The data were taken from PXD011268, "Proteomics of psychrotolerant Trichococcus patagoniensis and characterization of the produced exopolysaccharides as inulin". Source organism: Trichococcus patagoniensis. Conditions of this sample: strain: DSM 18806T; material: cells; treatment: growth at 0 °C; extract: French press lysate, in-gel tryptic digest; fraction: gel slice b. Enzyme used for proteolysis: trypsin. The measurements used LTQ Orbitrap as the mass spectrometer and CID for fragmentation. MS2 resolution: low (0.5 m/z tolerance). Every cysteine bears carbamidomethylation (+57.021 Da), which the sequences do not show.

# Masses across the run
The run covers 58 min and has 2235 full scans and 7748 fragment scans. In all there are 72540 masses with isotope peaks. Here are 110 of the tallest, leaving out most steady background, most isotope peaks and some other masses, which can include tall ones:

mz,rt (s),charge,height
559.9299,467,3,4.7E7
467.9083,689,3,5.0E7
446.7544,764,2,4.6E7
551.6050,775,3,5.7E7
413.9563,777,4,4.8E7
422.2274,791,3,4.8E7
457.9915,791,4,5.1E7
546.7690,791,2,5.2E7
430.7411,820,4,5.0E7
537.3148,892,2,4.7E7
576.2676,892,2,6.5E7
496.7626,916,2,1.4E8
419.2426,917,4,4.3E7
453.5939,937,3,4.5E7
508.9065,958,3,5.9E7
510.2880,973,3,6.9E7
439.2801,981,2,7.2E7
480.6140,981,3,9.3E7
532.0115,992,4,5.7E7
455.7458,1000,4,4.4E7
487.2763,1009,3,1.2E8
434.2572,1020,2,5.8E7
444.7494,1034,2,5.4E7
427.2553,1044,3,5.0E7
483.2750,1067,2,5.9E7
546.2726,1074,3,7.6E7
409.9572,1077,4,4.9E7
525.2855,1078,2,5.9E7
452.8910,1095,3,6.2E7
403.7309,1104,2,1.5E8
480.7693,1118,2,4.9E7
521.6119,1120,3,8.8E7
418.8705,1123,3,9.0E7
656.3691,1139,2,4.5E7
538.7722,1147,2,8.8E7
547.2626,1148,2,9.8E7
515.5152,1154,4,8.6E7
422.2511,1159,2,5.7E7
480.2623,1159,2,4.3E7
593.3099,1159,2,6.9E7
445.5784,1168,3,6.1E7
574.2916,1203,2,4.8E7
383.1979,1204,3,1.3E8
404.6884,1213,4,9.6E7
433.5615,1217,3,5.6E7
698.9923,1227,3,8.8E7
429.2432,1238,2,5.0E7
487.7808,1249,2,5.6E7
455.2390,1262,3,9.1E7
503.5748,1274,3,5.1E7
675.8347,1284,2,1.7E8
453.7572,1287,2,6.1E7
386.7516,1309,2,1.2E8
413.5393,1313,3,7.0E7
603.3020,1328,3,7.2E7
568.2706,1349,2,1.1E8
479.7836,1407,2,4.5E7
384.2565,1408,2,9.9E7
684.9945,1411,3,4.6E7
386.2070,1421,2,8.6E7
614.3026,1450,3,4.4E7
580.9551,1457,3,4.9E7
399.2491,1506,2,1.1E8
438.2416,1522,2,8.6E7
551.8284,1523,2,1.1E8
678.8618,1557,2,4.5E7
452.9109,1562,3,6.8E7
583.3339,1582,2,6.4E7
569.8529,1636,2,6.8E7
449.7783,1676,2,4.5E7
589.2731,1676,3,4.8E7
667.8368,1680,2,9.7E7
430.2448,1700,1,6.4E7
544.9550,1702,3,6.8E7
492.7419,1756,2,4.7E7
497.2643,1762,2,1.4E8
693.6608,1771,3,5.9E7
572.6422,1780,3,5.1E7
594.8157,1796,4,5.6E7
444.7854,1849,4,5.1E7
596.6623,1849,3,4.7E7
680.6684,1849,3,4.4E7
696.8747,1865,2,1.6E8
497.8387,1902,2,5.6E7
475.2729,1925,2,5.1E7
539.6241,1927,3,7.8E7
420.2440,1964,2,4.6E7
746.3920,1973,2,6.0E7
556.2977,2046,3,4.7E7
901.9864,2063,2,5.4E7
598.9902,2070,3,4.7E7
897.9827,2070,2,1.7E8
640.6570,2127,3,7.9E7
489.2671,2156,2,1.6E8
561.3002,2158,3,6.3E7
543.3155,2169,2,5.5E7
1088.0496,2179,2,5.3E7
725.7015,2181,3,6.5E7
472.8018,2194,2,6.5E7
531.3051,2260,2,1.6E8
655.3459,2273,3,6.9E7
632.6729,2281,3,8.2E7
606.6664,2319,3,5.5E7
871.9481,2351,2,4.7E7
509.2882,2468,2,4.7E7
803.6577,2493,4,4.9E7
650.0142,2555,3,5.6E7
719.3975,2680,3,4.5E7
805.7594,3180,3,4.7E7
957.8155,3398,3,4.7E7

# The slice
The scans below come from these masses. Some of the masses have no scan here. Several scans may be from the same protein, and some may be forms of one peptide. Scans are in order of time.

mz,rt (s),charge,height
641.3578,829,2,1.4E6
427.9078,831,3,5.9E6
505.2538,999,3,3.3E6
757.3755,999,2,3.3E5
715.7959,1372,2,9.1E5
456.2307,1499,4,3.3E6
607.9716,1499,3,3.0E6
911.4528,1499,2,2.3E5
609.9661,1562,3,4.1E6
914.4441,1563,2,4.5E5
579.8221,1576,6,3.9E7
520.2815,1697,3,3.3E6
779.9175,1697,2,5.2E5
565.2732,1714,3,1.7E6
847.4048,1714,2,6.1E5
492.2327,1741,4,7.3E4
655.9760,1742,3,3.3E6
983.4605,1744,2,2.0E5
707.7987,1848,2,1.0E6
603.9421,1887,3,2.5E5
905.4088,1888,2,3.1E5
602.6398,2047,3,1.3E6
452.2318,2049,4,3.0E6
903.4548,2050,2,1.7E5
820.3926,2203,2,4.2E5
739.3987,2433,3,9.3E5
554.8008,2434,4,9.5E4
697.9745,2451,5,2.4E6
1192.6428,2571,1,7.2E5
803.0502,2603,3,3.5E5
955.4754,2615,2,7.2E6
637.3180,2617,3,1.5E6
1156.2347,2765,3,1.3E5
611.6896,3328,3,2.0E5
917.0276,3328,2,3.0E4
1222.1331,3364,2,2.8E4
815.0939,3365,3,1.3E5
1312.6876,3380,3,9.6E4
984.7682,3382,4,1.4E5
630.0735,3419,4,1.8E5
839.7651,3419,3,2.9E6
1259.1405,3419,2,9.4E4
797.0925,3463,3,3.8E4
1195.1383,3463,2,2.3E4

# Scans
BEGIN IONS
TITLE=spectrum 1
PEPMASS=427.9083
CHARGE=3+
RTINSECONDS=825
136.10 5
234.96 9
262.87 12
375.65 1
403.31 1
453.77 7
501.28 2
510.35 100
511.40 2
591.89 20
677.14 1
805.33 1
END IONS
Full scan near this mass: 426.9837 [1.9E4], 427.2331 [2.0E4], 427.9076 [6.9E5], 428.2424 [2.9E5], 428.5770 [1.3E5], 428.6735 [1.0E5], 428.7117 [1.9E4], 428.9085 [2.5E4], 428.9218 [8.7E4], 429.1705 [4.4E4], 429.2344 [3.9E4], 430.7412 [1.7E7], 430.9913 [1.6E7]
Assignments:
510.35 → y9²⁺
591.89 → y10²⁺
262.87 → b2
234.96 → a2
453.77 → y8²⁺
136.10 → immonium Y
501.28 → y9-H2O²⁺
677.14 → y6
805.33 → y7
Putative peptide: VYITKVENTSK
How sure: 99%
Source protein: Transcription termination/antitermination protein NusA (nusA, A0A2T5IK92)

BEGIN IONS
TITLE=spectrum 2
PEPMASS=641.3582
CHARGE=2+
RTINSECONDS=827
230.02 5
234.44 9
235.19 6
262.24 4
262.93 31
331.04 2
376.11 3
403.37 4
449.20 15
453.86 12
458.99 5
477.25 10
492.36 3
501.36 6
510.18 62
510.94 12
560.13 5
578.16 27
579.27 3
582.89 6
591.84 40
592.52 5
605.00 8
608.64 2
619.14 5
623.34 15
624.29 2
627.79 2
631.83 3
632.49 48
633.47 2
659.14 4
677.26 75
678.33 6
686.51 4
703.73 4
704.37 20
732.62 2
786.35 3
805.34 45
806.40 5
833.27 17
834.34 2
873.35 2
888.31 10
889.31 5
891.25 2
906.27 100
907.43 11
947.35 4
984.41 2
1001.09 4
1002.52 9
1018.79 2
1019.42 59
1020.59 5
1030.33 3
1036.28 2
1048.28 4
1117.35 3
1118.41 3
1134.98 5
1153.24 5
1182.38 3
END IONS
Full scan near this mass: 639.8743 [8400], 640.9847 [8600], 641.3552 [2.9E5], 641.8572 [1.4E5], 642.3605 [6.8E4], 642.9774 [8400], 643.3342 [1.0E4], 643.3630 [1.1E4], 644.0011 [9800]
The same neutral mass as scan 1, at another charge and at about the same time. The peaks in common include scan 1's b2, y6, y7, y8²⁺, y9²⁺ and y10²⁺.
Assignments:
906.27 → y8
677.26 → y6
510.18 → y9²⁺
1019.42 → y9
632.49 → precursor-H2O²⁺
805.34 → y7
591.84 → y10²⁺
262.93 → b2
578.16 → y5
704.37 → b6
833.27 → b7
449.20 → y4 or a4
453.86 → y8²⁺
907.43 → y8+i
888.31 → y8-H2O
477.25 → b4
1002.52 → y9-NH3
605.00 → b5
678.33 → y6+i
1020.59 → y9+i
806.40 → y7+i
560.13 → y5-H2O
947.35 → b8
659.14 → y6-H2O
1118.41 → b10-NH3
1117.35 → b10-H2O
579.27 → y5+i
1030.33 → b9-H2O
376.11 → b3
834.34 → b7+i
Putative peptide: VYITKVENTSK
How sure: 99%
Source protein: Transcription termination/antitermination protein NusA (nusA, A0A2T5IK92)

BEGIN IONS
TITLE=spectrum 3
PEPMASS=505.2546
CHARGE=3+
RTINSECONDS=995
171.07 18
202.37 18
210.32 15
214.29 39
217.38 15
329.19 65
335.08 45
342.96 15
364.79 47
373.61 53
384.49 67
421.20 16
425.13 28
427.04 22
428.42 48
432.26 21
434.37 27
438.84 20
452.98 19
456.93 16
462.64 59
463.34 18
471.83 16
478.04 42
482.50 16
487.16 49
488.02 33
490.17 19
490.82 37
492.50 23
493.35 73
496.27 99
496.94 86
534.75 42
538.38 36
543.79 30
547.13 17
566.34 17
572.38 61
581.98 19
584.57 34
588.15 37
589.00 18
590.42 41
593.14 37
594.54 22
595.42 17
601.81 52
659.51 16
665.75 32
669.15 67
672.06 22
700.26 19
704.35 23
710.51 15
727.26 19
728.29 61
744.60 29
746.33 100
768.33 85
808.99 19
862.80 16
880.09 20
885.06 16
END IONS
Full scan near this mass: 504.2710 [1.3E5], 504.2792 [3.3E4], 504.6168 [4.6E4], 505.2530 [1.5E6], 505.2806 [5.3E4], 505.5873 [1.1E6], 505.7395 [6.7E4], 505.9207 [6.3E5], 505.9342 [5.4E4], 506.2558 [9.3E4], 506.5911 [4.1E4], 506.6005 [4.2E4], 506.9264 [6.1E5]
Assignments:
746.33 → y7
768.33 → b7
669.15 → b6
384.49 → b7²⁺
329.19 → y3
572.38 → b5
373.61 → y7²⁺
428.42 → y4
588.15 → y5
593.14 → b11²⁺
543.79 → b10²⁺
700.26 → y13²⁺
589.00 → y5+i
471.83 → y9²⁺
Putative peptide: DKNVDPVGTCVGPR
How sure: 99%
Source protein: Transcription termination/antitermination protein NusA (nusA, A0A2T5IK92)

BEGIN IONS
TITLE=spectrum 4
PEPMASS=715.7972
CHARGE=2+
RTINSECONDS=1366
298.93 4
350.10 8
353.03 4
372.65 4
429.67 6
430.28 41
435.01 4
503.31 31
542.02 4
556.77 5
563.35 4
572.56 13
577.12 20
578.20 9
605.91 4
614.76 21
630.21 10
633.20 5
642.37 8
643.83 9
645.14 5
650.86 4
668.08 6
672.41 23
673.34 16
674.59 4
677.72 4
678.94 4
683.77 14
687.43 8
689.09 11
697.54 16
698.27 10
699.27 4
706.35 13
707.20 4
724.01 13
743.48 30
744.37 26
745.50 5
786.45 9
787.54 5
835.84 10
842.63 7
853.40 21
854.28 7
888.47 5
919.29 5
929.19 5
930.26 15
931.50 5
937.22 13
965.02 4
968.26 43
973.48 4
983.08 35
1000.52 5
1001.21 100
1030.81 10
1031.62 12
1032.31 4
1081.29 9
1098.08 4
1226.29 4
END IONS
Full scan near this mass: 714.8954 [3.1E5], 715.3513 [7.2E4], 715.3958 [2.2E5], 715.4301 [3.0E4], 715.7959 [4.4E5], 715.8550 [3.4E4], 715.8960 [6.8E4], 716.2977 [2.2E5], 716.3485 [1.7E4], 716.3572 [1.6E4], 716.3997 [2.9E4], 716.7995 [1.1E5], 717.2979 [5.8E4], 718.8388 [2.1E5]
Assignments:
1001.21 → b8
968.26 → y8
430.28 → y4
983.08 → b8-H2O
672.41 → y11²⁺
614.76 → y10²⁺
853.40 → y7
577.12 → y5
724.01 → y6
689.09 → b6-H2O
1081.29 → y9
350.10 → b3
435.01 → a4
1226.29 → b10
Putative peptide: SDM(+15.99)IDEFM(+15.99)PKGE
How sure: 99%
Source protein: V-type ATP synthase beta chain (atpB, A0A2T5IRH0)

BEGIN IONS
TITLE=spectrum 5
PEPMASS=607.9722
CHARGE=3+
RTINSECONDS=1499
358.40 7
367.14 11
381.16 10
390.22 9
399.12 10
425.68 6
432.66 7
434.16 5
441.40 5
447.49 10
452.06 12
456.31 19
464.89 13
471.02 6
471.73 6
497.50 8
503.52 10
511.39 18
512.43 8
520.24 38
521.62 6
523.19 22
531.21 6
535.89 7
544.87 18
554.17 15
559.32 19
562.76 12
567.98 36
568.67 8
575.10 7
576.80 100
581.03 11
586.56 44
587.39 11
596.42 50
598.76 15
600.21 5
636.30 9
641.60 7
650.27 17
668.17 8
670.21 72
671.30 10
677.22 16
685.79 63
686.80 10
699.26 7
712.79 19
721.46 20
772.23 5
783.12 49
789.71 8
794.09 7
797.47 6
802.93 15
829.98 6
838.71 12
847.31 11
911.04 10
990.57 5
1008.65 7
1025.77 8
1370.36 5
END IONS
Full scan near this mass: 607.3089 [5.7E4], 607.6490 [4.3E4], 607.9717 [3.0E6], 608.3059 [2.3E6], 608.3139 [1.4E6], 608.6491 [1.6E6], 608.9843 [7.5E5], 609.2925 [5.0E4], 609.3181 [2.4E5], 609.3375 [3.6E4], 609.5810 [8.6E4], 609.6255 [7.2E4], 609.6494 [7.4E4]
Assignments:
576.80 → b10²⁺
670.21 → y6
685.79 → y12²⁺ or b12²⁺
783.12 → y7
586.56 → y10²⁺
520.24 → b9²⁺
523.19 → y5
721.46 → y13²⁺ or b13²⁺
559.32 → b15³⁺ or y15-H2O³⁺
456.31 → y8²⁺ or b8²⁺
650.27 → b6 or b11²⁺
802.93 → b14²⁺
452.06 → b4 or y4
847.31 → y15²⁺
671.30 → y6+i
399.12 → b7²⁺
381.16 → y3
789.71 → y14²⁺
531.21 → b5-H2O
Putative peptide: KDHAPTM(+15.99)NQLFAAYAK
How sure: 98%
Source protein: V-type ATP synthase beta chain (atpB, A0A2T5IRH0)

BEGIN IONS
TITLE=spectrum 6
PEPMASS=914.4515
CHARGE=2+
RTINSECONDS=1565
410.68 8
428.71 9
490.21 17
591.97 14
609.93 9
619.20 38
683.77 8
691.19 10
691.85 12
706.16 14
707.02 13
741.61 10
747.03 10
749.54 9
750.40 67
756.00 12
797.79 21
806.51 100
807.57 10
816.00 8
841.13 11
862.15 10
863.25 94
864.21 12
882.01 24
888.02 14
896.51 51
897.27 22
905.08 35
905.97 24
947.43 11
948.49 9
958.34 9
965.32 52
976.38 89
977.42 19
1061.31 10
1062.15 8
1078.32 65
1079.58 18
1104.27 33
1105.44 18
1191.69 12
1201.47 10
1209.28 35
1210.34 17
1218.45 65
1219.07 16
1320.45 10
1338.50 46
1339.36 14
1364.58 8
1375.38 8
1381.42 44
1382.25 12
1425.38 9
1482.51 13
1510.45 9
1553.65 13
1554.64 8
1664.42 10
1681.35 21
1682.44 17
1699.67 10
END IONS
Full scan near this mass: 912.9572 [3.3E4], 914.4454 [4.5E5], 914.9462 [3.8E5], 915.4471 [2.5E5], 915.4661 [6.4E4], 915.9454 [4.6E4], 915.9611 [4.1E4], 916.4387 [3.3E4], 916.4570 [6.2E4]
Assignments:
806.51 → y14²⁺
863.25 → y8
976.38 → y9
750.40 → y7
1078.32 → b9
1218.45 → y11
965.32 → b8
1338.50 → b11
1381.42 → y12
619.20 → y6
1209.28 → b10
905.08 → precursor-H2O²⁺
1104.27 → y10
977.42 → y9+i
1105.44 → y10+i
490.21 → y5
1210.34 → b10+i
1339.36 → b11+i
591.97 → b5-H2O
706.16 → b6-H2O
1482.51 → b13
1553.65 → b14
1382.25 → y12+i
756.00 → y13²⁺
864.21 → y8+i
1320.45 → b11-H2O
691.19 → y12²⁺
1061.31 → b9-NH3
1201.47 → y11-NH3
1510.45 → y13
958.34 → y9-H2O
609.93 → b5 or y11²⁺
1425.38 → b12
1364.58 → y12-NH3
1554.64 → b14+i
1062.15 → b9-NH3+i
Putative peptide: SETEYNKLLMESGAQK
How sure: 99%
Source protein: Transcription termination/antitermination protein NusA (nusA, A0A2T5IK92)

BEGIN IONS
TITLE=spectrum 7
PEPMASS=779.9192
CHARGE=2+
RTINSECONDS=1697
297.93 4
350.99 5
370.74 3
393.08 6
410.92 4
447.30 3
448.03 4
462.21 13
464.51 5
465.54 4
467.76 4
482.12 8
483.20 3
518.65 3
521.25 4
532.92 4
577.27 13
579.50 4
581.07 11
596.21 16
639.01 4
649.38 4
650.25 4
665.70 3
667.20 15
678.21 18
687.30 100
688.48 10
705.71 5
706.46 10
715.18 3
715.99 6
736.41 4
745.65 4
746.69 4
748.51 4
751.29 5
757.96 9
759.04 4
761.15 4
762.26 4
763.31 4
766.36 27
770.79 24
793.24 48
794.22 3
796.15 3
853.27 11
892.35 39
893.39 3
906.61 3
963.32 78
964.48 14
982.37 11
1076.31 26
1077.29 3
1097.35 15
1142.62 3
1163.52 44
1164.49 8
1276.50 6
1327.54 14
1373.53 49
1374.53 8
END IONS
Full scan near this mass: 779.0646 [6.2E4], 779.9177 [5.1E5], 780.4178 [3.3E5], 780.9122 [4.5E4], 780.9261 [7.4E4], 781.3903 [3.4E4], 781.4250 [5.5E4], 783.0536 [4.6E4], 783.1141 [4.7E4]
Assignments:
687.30 → y13²⁺
963.32 → y9
1373.53 → y13
793.24 → y7
1163.52 → y11
892.35 → y8
766.36 → b8
1076.31 → y10
770.79 → precursor-H2O²⁺
678.21 → y13-H2O²⁺
596.21 → b6
1097.35 → b11
667.20 → b7
1327.54 → b13
462.21 → y4
577.27 → y5
982.37 → b10
853.27 → b9
706.46 → y6
482.12 → y9²⁺
1374.53 → y13+i
1164.49 → y11+i
1276.50 → y12
751.29 → y14²⁺
650.25 → b7-NH3
649.38 → b7-H2O
893.39 → y8+i
794.22 → y7+i
1077.29 → y10+i
Putative peptide: GKPLSIAVSEDMVGR
How sure: 99%
Source protein: V-type ATP synthase beta chain (atpB, A0A2T5IRH0)

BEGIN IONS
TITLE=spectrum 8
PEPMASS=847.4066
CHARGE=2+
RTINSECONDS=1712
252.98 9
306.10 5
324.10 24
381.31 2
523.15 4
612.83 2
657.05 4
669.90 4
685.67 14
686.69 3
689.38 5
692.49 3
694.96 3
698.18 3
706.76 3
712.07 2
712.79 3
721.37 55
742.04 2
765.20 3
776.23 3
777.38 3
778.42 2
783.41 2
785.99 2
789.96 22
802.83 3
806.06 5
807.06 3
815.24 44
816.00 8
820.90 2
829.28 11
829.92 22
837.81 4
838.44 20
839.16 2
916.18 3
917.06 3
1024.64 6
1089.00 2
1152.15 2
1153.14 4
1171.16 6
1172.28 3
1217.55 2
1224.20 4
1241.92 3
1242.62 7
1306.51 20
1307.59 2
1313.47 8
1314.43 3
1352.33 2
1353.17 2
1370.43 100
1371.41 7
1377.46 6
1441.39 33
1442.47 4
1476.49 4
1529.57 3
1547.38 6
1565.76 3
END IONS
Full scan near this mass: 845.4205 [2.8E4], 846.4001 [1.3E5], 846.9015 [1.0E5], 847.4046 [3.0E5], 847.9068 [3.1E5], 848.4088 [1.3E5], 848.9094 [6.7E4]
Assignments:
1370.43 → y12
721.37 → y13²⁺
1441.39 → y13
324.10 → b3
789.96 → y14²⁺
838.44 → precursor-H2O²⁺
685.67 → y12²⁺
252.98 → b2
1313.47 → b12
1371.41 → y12+i
1242.62 → b11
1547.38 → b14
306.10 → b3-H2O
1476.49 → b13
1442.47 → y13+i
523.15 → y5
1314.43 → b12+i
1529.57 → b14-H2O
Putative peptide: DHAPTM(+15.99)NQLFAAYAK
How sure: 99%
Source protein: V-type ATP synthase beta chain (atpB, A0A2T5IRH0)

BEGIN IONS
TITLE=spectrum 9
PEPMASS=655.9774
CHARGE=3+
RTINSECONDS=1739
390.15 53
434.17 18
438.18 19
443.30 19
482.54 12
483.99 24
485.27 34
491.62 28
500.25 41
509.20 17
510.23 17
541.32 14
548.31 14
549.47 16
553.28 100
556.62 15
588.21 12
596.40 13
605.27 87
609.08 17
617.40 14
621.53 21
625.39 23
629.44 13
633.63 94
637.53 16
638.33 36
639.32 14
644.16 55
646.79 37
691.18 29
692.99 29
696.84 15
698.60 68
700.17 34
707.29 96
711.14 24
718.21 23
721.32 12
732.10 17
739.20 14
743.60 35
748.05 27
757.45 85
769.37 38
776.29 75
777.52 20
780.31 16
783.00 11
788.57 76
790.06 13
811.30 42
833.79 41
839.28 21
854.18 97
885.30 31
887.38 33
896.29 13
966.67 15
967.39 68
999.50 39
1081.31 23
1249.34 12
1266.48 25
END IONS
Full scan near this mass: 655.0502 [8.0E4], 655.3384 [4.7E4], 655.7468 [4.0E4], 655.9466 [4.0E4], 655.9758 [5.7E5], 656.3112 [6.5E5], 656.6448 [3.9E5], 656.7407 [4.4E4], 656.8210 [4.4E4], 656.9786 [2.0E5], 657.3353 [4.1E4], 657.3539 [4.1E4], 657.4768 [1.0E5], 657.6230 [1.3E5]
Assignments:
553.28 → y4
854.18 → b6
707.29 → b11²⁺
633.63 → b10²⁺
605.27 → b9²⁺
757.45 → y6
788.57 → b12²⁺
967.39 → b7
390.15 → y3
500.25 → y8²⁺
999.50 → y8
638.33 → y10²⁺
700.17 → y5
885.30 → y7
691.18 → b5
1266.48 → b10
1081.31 → b8
839.28 → b13²⁺
443.30 → y7²⁺
556.62 → y9²⁺
739.20 → y6-H2O
541.32 → b8²⁺
896.29 → b14²⁺ or y14-H2O²⁺
596.40 → b9-H2O²⁺
Putative peptide: RFEEEYINQGFYTNR
How sure: 99%
Source protein: V-type ATP synthase beta chain (atpB, A0A2T5IRH0)

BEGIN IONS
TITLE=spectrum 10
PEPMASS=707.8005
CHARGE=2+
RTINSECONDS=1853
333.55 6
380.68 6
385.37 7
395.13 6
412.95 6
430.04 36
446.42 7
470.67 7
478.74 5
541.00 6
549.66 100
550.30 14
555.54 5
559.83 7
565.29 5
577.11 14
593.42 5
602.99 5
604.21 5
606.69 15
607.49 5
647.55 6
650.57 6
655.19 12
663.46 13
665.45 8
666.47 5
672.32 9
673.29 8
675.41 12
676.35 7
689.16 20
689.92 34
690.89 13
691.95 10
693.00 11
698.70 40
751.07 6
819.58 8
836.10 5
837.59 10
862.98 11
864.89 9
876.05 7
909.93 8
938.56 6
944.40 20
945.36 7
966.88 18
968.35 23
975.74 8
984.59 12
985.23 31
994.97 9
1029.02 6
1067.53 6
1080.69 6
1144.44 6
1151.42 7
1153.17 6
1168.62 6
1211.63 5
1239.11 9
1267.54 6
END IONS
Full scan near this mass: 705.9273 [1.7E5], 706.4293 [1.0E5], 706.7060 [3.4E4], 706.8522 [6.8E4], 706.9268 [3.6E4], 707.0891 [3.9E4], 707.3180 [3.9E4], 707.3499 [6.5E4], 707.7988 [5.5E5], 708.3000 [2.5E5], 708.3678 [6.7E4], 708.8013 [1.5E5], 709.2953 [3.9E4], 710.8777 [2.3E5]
Relative to scan 4, this peptide measures about 15.99 Da lighter. Shared peaks include that scan's y4, y5 and y8. Moved by the same mass, divided by the ion's charge: scan 4's b8 to 985.23, y10²⁺ to 606.69.
Assignments:
698.70 → precursor-H2O²⁺
430.04 → y4
985.23 → b8
968.35 → y8
606.69 → y10²⁺
577.11 → y5
655.19 → y11-H2O²⁺
1267.54 → b11
Putative peptide: SDMIDEFM(+15.99)PKGE
How sure: 95%
Source protein: V-type ATP synthase beta chain (atpB, A0A2T5IRH0)

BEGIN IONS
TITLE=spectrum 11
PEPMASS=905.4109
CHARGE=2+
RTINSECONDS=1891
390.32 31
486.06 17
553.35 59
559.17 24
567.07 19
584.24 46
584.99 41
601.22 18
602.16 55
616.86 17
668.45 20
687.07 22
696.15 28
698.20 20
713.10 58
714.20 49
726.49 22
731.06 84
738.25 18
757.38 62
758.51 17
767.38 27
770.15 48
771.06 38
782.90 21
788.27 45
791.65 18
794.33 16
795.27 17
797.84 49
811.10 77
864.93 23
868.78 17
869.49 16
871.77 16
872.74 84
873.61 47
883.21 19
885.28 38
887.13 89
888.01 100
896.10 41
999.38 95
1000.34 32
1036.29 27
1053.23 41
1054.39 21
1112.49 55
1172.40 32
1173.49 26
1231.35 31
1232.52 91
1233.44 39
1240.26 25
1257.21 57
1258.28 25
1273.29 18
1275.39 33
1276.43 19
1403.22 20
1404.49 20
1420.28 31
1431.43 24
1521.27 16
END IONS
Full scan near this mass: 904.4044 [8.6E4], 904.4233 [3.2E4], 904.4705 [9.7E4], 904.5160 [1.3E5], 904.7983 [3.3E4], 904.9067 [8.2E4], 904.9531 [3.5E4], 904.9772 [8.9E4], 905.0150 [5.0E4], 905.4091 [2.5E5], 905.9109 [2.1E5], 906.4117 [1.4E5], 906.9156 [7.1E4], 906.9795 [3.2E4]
Compared with scan 9, the neutral mass is about 156.10 Da lighter. Shared peaks include scan 9's y3, y4, y6, y7 and y8. Shifted by that mass: scan 9's b6 to 698.20 (b5 here), b7 to 811.10 (b6 here).
Assignments:
999.38 → y8
811.10 → b6
757.38 → y6
553.35 → y4
1112.49 → y9
1053.23 → b8
896.10 → precursor-H2O²⁺
885.28 → y7
1275.39 → y10
1000.34 → y8+i
390.32 → y3
1036.29 → b8-NH3
767.38 → y12²⁺
1054.39 → b8+i
1404.49 → y11
698.20 → b5
1276.43 → y10+i
758.51 → y6+i
Putative peptide: FEEEYINQGFYTNR
How sure: 99%
Source protein: V-type ATP synthase beta chain (atpB, A0A2T5IRH0)

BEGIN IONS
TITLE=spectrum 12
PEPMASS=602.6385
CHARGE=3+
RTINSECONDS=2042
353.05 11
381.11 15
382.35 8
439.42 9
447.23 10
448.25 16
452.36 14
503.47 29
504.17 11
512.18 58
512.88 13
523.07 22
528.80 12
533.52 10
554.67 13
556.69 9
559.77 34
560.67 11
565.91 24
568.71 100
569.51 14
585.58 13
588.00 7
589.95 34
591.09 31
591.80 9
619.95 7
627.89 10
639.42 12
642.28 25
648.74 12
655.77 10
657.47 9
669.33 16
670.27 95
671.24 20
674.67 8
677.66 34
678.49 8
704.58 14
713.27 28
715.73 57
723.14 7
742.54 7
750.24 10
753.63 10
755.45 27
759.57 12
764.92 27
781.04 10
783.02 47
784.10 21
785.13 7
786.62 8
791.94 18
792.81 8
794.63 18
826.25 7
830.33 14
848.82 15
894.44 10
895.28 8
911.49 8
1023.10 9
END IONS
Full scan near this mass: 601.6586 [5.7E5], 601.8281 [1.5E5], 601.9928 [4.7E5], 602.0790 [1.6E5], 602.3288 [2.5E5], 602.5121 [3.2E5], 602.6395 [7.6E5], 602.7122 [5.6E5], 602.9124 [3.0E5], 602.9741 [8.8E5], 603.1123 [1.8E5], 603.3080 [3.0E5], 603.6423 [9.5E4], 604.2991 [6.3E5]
Relative to scan 5, the neutral mass is about 16.00 Da lighter. Shared peaks include scan 5's y5 and y6. Moved by the same mass, divided by the ion's charge: scan 5's b9²⁺ to 512.18, b10²⁺ to 568.71.
Assignments:
568.71 → b10²⁺
670.27 → y6
512.18 → b9²⁺
559.77 → b10-H2O²⁺ or y15³⁺
677.66 → y12²⁺ or b12²⁺
713.27 → b13²⁺ or y13²⁺
642.28 → b11²⁺
523.07 → y5
671.24 → y6+i
448.25 → b8²⁺
381.11 → y3 or b3
830.33 → b15²⁺ or y15-H2O²⁺
911.49 → y8
Putative peptide: KDHAPTMNQLFAAYAK
How sure: 99%
Source protein: V-type ATP synthase beta chain (atpB, A0A2T5IRH0)

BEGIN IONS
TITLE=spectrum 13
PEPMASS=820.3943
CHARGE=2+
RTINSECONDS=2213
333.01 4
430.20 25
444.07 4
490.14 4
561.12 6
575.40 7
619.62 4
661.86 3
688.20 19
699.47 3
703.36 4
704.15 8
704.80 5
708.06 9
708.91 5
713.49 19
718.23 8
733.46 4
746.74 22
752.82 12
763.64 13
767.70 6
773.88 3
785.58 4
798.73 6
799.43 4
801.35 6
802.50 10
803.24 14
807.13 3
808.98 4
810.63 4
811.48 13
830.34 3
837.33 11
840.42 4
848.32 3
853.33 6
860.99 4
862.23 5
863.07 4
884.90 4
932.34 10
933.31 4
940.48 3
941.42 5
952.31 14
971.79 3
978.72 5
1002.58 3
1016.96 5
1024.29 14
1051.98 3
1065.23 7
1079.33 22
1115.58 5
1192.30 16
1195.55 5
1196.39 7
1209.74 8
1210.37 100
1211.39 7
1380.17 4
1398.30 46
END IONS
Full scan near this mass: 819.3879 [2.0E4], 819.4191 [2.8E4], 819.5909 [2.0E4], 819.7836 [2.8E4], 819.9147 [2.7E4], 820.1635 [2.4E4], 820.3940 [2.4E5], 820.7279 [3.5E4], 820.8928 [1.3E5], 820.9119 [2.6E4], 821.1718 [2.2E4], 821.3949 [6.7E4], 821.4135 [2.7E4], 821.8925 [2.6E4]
Assignments:
1210.37 → b10
1398.30 → y12
430.20 → y4
1079.33 → b9
746.74 → b13²⁺
688.20 → b6
1192.30 → b10-H2O
952.31 → y8
803.24 → b7
811.48 → precursor-H2O²⁺
763.64 → y13²⁺
837.33 → y7
932.34 → b8
708.06 → y6
718.23 → b12²⁺
1211.39 → b10+i
1196.39 → y10
561.12 → y5
708.91 → y6+i
444.07 → b4
933.31 → b8+i
333.01 → y3
Putative peptide: IKSDMIDEFMPKGE
How sure: 99%
Source protein: V-type ATP synthase beta chain (atpB, A0A2T5IRH0)

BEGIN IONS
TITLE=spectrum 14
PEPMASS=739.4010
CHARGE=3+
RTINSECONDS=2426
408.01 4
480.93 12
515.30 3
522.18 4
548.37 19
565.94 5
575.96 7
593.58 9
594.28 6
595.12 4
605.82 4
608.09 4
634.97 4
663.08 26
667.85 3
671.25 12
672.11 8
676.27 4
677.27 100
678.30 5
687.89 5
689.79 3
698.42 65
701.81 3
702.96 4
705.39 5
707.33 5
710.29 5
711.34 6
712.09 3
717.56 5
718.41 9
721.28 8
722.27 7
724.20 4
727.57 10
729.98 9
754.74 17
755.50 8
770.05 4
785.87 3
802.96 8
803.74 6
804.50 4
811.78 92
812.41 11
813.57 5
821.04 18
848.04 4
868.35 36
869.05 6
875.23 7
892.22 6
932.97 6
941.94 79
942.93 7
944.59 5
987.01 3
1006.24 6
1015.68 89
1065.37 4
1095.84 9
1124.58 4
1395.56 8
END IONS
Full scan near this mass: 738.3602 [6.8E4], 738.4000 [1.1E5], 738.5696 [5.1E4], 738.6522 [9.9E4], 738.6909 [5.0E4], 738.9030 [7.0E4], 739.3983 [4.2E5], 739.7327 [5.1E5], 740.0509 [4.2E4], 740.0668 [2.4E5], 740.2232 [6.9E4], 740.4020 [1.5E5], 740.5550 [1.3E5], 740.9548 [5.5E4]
Assignments:
677.27 → y18³⁺
811.78 → y15²⁺
1015.68 → y18²⁺
941.94 → y17²⁺
698.42 → y13²⁺
868.35 → y16²⁺
663.08 → y12²⁺
548.37 → y10²⁺
821.04 → b7
754.74 → y14²⁺
480.93 → b4
1395.56 → y13
875.23 → b8-NH3
1006.24 → b9
594.28 → b5
892.22 → b8
605.82 → y11²⁺
987.01 → b18²⁺
701.81 → b13²⁺
Putative peptide: SVM(+15.99)FINLANDPAIERIATPK
How sure: 99%
Source protein: V-type ATP synthase beta chain (atpB, A0A2T5IRH0)

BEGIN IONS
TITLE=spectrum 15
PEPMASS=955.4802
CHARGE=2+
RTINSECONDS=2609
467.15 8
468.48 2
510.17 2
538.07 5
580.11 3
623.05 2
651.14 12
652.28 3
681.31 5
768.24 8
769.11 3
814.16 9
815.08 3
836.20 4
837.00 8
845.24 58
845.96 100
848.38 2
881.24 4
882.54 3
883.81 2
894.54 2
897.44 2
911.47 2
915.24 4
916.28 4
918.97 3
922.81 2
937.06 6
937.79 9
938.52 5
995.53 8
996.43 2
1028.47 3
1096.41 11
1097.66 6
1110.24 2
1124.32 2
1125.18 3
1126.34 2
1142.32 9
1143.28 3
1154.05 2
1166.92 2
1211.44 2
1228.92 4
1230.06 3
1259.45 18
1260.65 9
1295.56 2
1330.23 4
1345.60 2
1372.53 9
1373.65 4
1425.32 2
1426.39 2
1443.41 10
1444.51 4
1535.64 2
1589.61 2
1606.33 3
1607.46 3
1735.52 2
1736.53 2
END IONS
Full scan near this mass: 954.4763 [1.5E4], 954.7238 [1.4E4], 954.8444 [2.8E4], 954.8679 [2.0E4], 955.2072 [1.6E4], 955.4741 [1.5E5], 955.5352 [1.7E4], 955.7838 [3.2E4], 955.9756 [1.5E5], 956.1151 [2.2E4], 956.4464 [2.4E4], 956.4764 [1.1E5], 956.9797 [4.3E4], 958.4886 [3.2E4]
Assignments:
845.24 → y14²⁺
1259.45 → y10
651.14 → b6
1096.41 → y9
1443.41 → b13
1142.32 → b10
814.16 → b7
1372.53 → y11
1260.65 → y10+i
768.24 → y6
467.15 → y3
538.07 → b5
681.31 → y5
915.24 → b8
1444.51 → b13+i
1373.65 → y11+i
881.24 → y7
652.28 → b6+i
769.11 → y6+i
580.11 → y4
1143.28 → b10+i
815.08 → b7+i
1211.44 → b11-H2O
623.05 → a6
1535.64 → y12
1589.61 → b14-NH3
1124.32 → b10-H2O
Putative peptide: GYPGYLYTNLSTLYER
How sure: 99%
Source protein: V-type ATP synthase beta chain (atpB, A0A2T5IRH0)

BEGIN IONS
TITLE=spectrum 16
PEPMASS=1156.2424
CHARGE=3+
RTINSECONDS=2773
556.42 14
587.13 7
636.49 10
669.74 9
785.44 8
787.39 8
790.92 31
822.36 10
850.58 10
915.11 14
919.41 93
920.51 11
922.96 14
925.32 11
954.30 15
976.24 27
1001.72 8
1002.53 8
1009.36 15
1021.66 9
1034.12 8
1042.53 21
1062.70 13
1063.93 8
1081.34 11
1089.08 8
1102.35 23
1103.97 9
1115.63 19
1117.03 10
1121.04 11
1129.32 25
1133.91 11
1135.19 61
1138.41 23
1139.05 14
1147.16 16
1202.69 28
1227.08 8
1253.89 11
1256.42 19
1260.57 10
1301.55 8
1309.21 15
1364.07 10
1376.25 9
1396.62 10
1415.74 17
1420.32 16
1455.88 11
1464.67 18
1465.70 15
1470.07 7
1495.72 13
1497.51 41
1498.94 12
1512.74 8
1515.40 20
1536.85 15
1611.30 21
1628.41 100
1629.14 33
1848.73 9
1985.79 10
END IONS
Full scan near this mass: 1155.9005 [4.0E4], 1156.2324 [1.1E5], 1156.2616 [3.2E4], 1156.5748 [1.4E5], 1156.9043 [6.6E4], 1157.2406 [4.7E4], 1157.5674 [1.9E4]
Assignments:
1628.41 → b16
919.41 → y17²⁺
1497.51 → b15-H2O
1202.69 → y23²⁺
976.24 → y18²⁺
1138.41 → y11
1102.35 → b11-NH3
1515.40 → b15
1256.42 → b13-NH3
1455.88 → b28²⁺
925.32 → y9
1364.07 → b26²⁺
1985.79 → b19
1260.57 → y24²⁺
1512.74 → b29²⁺
Putative peptide: VFDGM(+15.99)GNPIDGGPEIIPEMNLDVNGQAINPVAR as its M+1 isotope
How sure: 90%
Source protein: V-type ATP synthase beta chain (atpB, A0A2T5IRH0)

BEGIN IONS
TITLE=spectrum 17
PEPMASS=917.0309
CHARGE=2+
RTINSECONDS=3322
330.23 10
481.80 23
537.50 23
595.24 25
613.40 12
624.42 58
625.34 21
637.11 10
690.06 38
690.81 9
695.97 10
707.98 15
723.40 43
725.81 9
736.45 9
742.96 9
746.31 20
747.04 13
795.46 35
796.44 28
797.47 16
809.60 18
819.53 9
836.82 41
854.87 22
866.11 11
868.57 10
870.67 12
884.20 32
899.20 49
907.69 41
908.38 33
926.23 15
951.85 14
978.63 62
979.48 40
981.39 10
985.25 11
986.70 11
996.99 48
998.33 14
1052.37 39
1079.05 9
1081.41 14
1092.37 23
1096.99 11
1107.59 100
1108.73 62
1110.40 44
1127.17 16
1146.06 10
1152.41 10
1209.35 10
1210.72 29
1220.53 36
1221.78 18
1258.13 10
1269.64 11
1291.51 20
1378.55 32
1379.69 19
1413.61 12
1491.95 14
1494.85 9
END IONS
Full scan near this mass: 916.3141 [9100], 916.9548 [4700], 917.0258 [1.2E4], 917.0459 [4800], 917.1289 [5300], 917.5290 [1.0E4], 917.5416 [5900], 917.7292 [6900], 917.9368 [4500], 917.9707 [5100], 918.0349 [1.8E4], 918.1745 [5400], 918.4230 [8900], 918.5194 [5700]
Assignments:
1107.59 → y10
1108.73 → y10+i
978.63 → y9
624.42 → y5
723.40 → y6
907.69 → y8
979.48 → y9+i
690.06 → y13²⁺
1220.53 → y11
908.38 → precursor-H2O²⁺
1378.55 → y13
595.24 → b6-H2O
537.50 → y4
625.34 → y5+i
1379.69 → y13+i
1491.95 → y14
613.40 → b6
819.53 → y7-NH3
Putative peptide: EIVISALEAALVSAYKR
How sure: 99%
Source protein: Transcription termination/antitermination protein NusA (nusA, A0A2T5IK92)

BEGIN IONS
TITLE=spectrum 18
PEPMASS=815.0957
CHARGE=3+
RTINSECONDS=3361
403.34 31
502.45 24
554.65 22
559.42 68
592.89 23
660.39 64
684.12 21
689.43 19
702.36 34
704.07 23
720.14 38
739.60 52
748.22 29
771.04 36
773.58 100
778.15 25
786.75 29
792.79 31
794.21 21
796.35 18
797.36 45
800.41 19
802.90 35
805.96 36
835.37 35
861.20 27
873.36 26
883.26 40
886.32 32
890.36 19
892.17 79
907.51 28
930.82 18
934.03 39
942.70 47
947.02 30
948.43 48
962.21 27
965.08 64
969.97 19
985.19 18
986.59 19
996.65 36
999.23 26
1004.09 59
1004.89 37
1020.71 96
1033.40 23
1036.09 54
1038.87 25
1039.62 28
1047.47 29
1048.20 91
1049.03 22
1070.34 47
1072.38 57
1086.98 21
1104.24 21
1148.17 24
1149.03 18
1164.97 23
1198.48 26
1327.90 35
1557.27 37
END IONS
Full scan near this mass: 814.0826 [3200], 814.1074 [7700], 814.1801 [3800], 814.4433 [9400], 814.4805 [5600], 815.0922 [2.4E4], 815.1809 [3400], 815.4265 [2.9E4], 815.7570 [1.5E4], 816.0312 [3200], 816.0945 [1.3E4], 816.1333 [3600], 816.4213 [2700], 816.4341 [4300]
Assignments:
773.58 → y7
1020.71 → b18²⁺
892.17 → b15²⁺
660.39 → y6
1072.38 → y18²⁺
739.60 → y13²⁺
1070.34 → b19²⁺
942.70 → b16²⁺
883.26 → b15-H2O²⁺
934.03 → y16²⁺
886.32 → y8
403.34 → y3
962.21 → b17-H2O²⁺
704.07 → y12²⁺
796.35 → y14²⁺
Putative peptide: SIVYNQFIAYENDILTGVVER
How sure: 99%
Source protein: Transcription termination/antitermination protein NusA (nusA, A0A2T5IK92)

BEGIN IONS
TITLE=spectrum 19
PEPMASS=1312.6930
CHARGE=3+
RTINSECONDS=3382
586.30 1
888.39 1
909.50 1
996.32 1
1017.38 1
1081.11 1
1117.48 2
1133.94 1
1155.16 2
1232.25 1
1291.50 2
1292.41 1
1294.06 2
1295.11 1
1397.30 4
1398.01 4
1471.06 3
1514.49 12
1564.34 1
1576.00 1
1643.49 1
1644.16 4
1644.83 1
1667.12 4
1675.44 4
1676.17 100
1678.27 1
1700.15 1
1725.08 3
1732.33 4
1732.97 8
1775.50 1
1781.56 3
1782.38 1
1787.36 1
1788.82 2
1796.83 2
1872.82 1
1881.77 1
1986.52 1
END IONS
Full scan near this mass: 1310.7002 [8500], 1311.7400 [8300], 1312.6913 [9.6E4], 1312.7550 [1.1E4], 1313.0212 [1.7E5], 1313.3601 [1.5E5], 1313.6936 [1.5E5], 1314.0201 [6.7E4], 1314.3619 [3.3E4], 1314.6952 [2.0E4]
Assignments:
1676.17 → y30²⁺
1514.49 → y27²⁺
1732.33 → y31²⁺
1667.12 → y30-H2O²⁺
1397.30 → y25²⁺
1725.08 → b32²⁺
1781.56 → b33²⁺
1471.06 → y26²⁺
Putative peptide: GSVTQIPILSM(+15.99)PEDDITHPIPDLTGYITEGQIILSR
How sure: 90%
Source protein: V-type ATP synthase beta chain (atpB, A0A2T5IRH0)

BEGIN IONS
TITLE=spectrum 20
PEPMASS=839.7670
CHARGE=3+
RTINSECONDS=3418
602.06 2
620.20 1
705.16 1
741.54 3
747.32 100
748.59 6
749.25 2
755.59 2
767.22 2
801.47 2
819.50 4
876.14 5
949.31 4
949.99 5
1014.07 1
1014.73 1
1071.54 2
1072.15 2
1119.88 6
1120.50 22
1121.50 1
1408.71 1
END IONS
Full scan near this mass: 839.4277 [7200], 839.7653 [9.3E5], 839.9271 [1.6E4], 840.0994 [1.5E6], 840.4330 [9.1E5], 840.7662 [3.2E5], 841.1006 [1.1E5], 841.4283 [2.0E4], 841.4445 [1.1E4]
Assignments:
747.32 → y20³⁺
1120.50 → y20²⁺
876.14 → y16²⁺
819.50 → y15²⁺
755.59 → y14²⁺
767.22 → b6
620.20 → b5
1408.71 → y13
Putative peptide: DYPDEFIQTGISAIDHLNTLVR
How sure: 90%
Source protein: V-type ATP synthase beta chain (atpB, A0A2T5IRH0)

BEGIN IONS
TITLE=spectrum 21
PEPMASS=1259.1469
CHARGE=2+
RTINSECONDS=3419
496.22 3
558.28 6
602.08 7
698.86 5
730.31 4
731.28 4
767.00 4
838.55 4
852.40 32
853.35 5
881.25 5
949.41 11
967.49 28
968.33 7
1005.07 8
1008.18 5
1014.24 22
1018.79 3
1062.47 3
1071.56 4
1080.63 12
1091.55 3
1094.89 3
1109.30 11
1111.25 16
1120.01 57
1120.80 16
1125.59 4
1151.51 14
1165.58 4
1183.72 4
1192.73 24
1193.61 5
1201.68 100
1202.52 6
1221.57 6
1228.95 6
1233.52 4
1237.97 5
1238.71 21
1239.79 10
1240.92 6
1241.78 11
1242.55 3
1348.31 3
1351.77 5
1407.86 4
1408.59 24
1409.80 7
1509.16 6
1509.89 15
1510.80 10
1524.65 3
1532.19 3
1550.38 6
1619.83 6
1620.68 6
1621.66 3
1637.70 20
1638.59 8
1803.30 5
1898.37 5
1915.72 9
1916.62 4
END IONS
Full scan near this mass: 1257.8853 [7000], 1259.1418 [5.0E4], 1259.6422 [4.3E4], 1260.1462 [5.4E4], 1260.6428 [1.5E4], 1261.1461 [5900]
Same neutral mass as scan 20, in a different charge state and at about the same time. Shared peaks include scan 20's b6, y13 and y20²⁺.
Assignments:
1201.68 → y21²⁺
1120.01 → y20²⁺
852.40 → y7
967.49 → y8
1192.73 → y21-H2O²⁺
1408.59 → y13
1014.24 → y18²⁺
1238.71 → y11
1637.70 → y15
1111.25 → y20-H2O²⁺
1509.89 → y14
1151.51 → y10
1080.63 → y9
1109.30 → b9
949.41 → y8-H2O or y17²⁺
1510.80 → y14+i
1239.79 → y11+i
1915.72 → b17
1638.59 → y15+i
968.33 → y8+i
1619.83 → y15-H2O
1221.57 → y11-NH3
853.35 → y7+i
1351.77 → y12
1008.18 → b8
1071.56 → y19²⁺
767.00 → b6
1916.62 → b17+i
Putative peptide: DYPDEFIQTGISAIDHLNTLVR
How sure: 99%
Source protein: V-type ATP synthase beta chain (atpB, A0A2T5IRH0)

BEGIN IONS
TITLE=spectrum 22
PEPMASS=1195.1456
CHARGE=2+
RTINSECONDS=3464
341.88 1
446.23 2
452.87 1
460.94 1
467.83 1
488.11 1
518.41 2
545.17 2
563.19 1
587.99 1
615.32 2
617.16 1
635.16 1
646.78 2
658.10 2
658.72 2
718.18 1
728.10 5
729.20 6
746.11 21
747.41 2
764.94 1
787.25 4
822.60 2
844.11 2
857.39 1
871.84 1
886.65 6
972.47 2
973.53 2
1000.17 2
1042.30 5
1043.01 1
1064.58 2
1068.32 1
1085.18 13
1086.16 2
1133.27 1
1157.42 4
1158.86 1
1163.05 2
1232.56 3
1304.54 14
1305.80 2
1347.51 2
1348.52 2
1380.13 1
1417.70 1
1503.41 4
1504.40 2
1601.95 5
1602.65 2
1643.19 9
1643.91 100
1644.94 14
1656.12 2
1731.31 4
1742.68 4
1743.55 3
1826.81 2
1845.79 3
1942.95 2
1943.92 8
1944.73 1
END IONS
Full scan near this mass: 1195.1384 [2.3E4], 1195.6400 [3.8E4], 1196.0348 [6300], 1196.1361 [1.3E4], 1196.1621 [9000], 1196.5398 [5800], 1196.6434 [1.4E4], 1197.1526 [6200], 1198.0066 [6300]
Assignments:
1643.91 → y15
746.11 → b6
1304.54 → y12
1644.94 → y15+i
1085.18 → b9
1943.92 → b17
729.20 → b6-NH3
1042.30 → y10
728.10 → b6-H2O
1742.68 → y16
1157.42 → y11
787.25 → y7
1503.41 → b13
1232.56 → b10
1743.55 → y16+i
545.17 → y5
1504.40 → b13+i
972.47 → b8
1826.81 → b16-H2O
1086.16 → b9+i
973.53 → b8+i
1602.65 → b14
1944.73 → b17+i
Putative peptide: LFEQEVPEIFDGVVEIVSIAR
How sure: 99%
Source protein: Transcription termination/antitermination protein NusA (nusA, A0A2T5IK92)

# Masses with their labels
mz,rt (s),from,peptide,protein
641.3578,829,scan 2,VYITKVENTSK,nusA
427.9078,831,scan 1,VYITKVENTSK,nusA
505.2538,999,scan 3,DKNVDPVGTCVGPR,nusA
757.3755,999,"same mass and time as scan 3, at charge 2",DKNVDPVGTCVGPR,nusA
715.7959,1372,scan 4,SDM(+15.99)IDEFM(+15.99)PKGE,atpB
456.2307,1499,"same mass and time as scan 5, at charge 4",KDHAPTM(+15.99)NQLFAAYAK,atpB
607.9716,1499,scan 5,KDHAPTM(+15.99)NQLFAAYAK,atpB
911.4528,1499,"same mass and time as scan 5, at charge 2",KDHAPTM(+15.99)NQLFAAYAK,atpB
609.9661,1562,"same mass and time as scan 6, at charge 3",SETEYNKLLMESGAQK,nusA
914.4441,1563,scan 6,SETEYNKLLMESGAQK,nusA
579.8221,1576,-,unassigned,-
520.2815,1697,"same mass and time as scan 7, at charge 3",GKPLSIAVSEDMVGR,atpB
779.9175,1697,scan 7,GKPLSIAVSEDMVGR,atpB
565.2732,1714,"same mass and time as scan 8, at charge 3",DHAPTM(+15.99)NQLFAAYAK,atpB
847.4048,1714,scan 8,DHAPTM(+15.99)NQLFAAYAK,atpB
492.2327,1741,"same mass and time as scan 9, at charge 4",RFEEEYINQGFYTNR,atpB
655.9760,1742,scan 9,RFEEEYINQGFYTNR,atpB
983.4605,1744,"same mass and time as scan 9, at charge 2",RFEEEYINQGFYTNR,atpB
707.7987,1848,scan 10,SDMIDEFM(+15.99)PKGE,atpB
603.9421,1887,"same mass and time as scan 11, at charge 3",FEEEYINQGFYTNR,atpB
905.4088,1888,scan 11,FEEEYINQGFYTNR,atpB
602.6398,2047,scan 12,KDHAPTMNQLFAAYAK,atpB
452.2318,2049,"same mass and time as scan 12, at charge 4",KDHAPTMNQLFAAYAK,atpB
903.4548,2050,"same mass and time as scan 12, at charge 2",KDHAPTMNQLFAAYAK,atpB
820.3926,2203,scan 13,IKSDMIDEFMPKGE,atpB
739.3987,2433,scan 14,SVM(+15.99)FINLANDPAIERIATPK,atpB
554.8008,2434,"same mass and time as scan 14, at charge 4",SVM(+15.99)FINLANDPAIERIATPK,atpB
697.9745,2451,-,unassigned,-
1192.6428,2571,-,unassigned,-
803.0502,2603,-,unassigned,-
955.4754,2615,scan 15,GYPGYLYTNLSTLYER,atpB
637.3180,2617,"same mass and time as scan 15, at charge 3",GYPGYLYTNLSTLYER,atpB
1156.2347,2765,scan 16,VFDGM(+15.99)GNPIDGGPEIIPEMNLDVNGQAINPVAR as its M+1 isotope,atpB
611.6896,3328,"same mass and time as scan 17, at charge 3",EIVISALEAALVSAYKR,nusA
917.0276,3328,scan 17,EIVISALEAALVSAYKR,nusA
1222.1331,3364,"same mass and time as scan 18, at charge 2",SIVYNQFIAYENDILTGVVER,nusA
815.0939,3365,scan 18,SIVYNQFIAYENDILTGVVER,nusA
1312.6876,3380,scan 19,GSVTQIPILSM(+15.99)PEDDITHPIPDLTGYITEGQIILSR,atpB
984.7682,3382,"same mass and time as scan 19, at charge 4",GSVTQIPILSM(+15.99)PEDDITHPIPDLTGYITEGQIILSR,atpB
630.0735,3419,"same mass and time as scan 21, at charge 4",DYPDEFIQTGISAIDHLNTLVR,atpB
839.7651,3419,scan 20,DYPDEFIQTGISAIDHLNTLVR,atpB
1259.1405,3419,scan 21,DYPDEFIQTGISAIDHLNTLVR,atpB
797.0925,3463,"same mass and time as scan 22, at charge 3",LFEQEVPEIFDGVVEIVSIAR,nusA
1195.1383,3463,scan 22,LFEQEVPEIFDGVVEIVSIAR,nusA

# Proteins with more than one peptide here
- Scans 1, 2, 3, 6, 17, 18 and 22: 6 peptides of Transcription termination/antitermination protein NusA (nusA, A0A2T5IK92). These scans cover residues 21-37, 124-144, 180-190, 207-227, 241-254 and 339-354 of its 433 residues.
- Scans 4, 5, 7, 8, 9, 10, 11, 12, 13, 14, 15, 16, 19, 20 and 21: 12 peptides of V-type ATP synthase beta chain (atpB, A0A2T5IRH0). These scans cover residues 74-143, 207-226, 272-287, 296-331, 363-378, 407-421 and 445-458 of its 458 residues.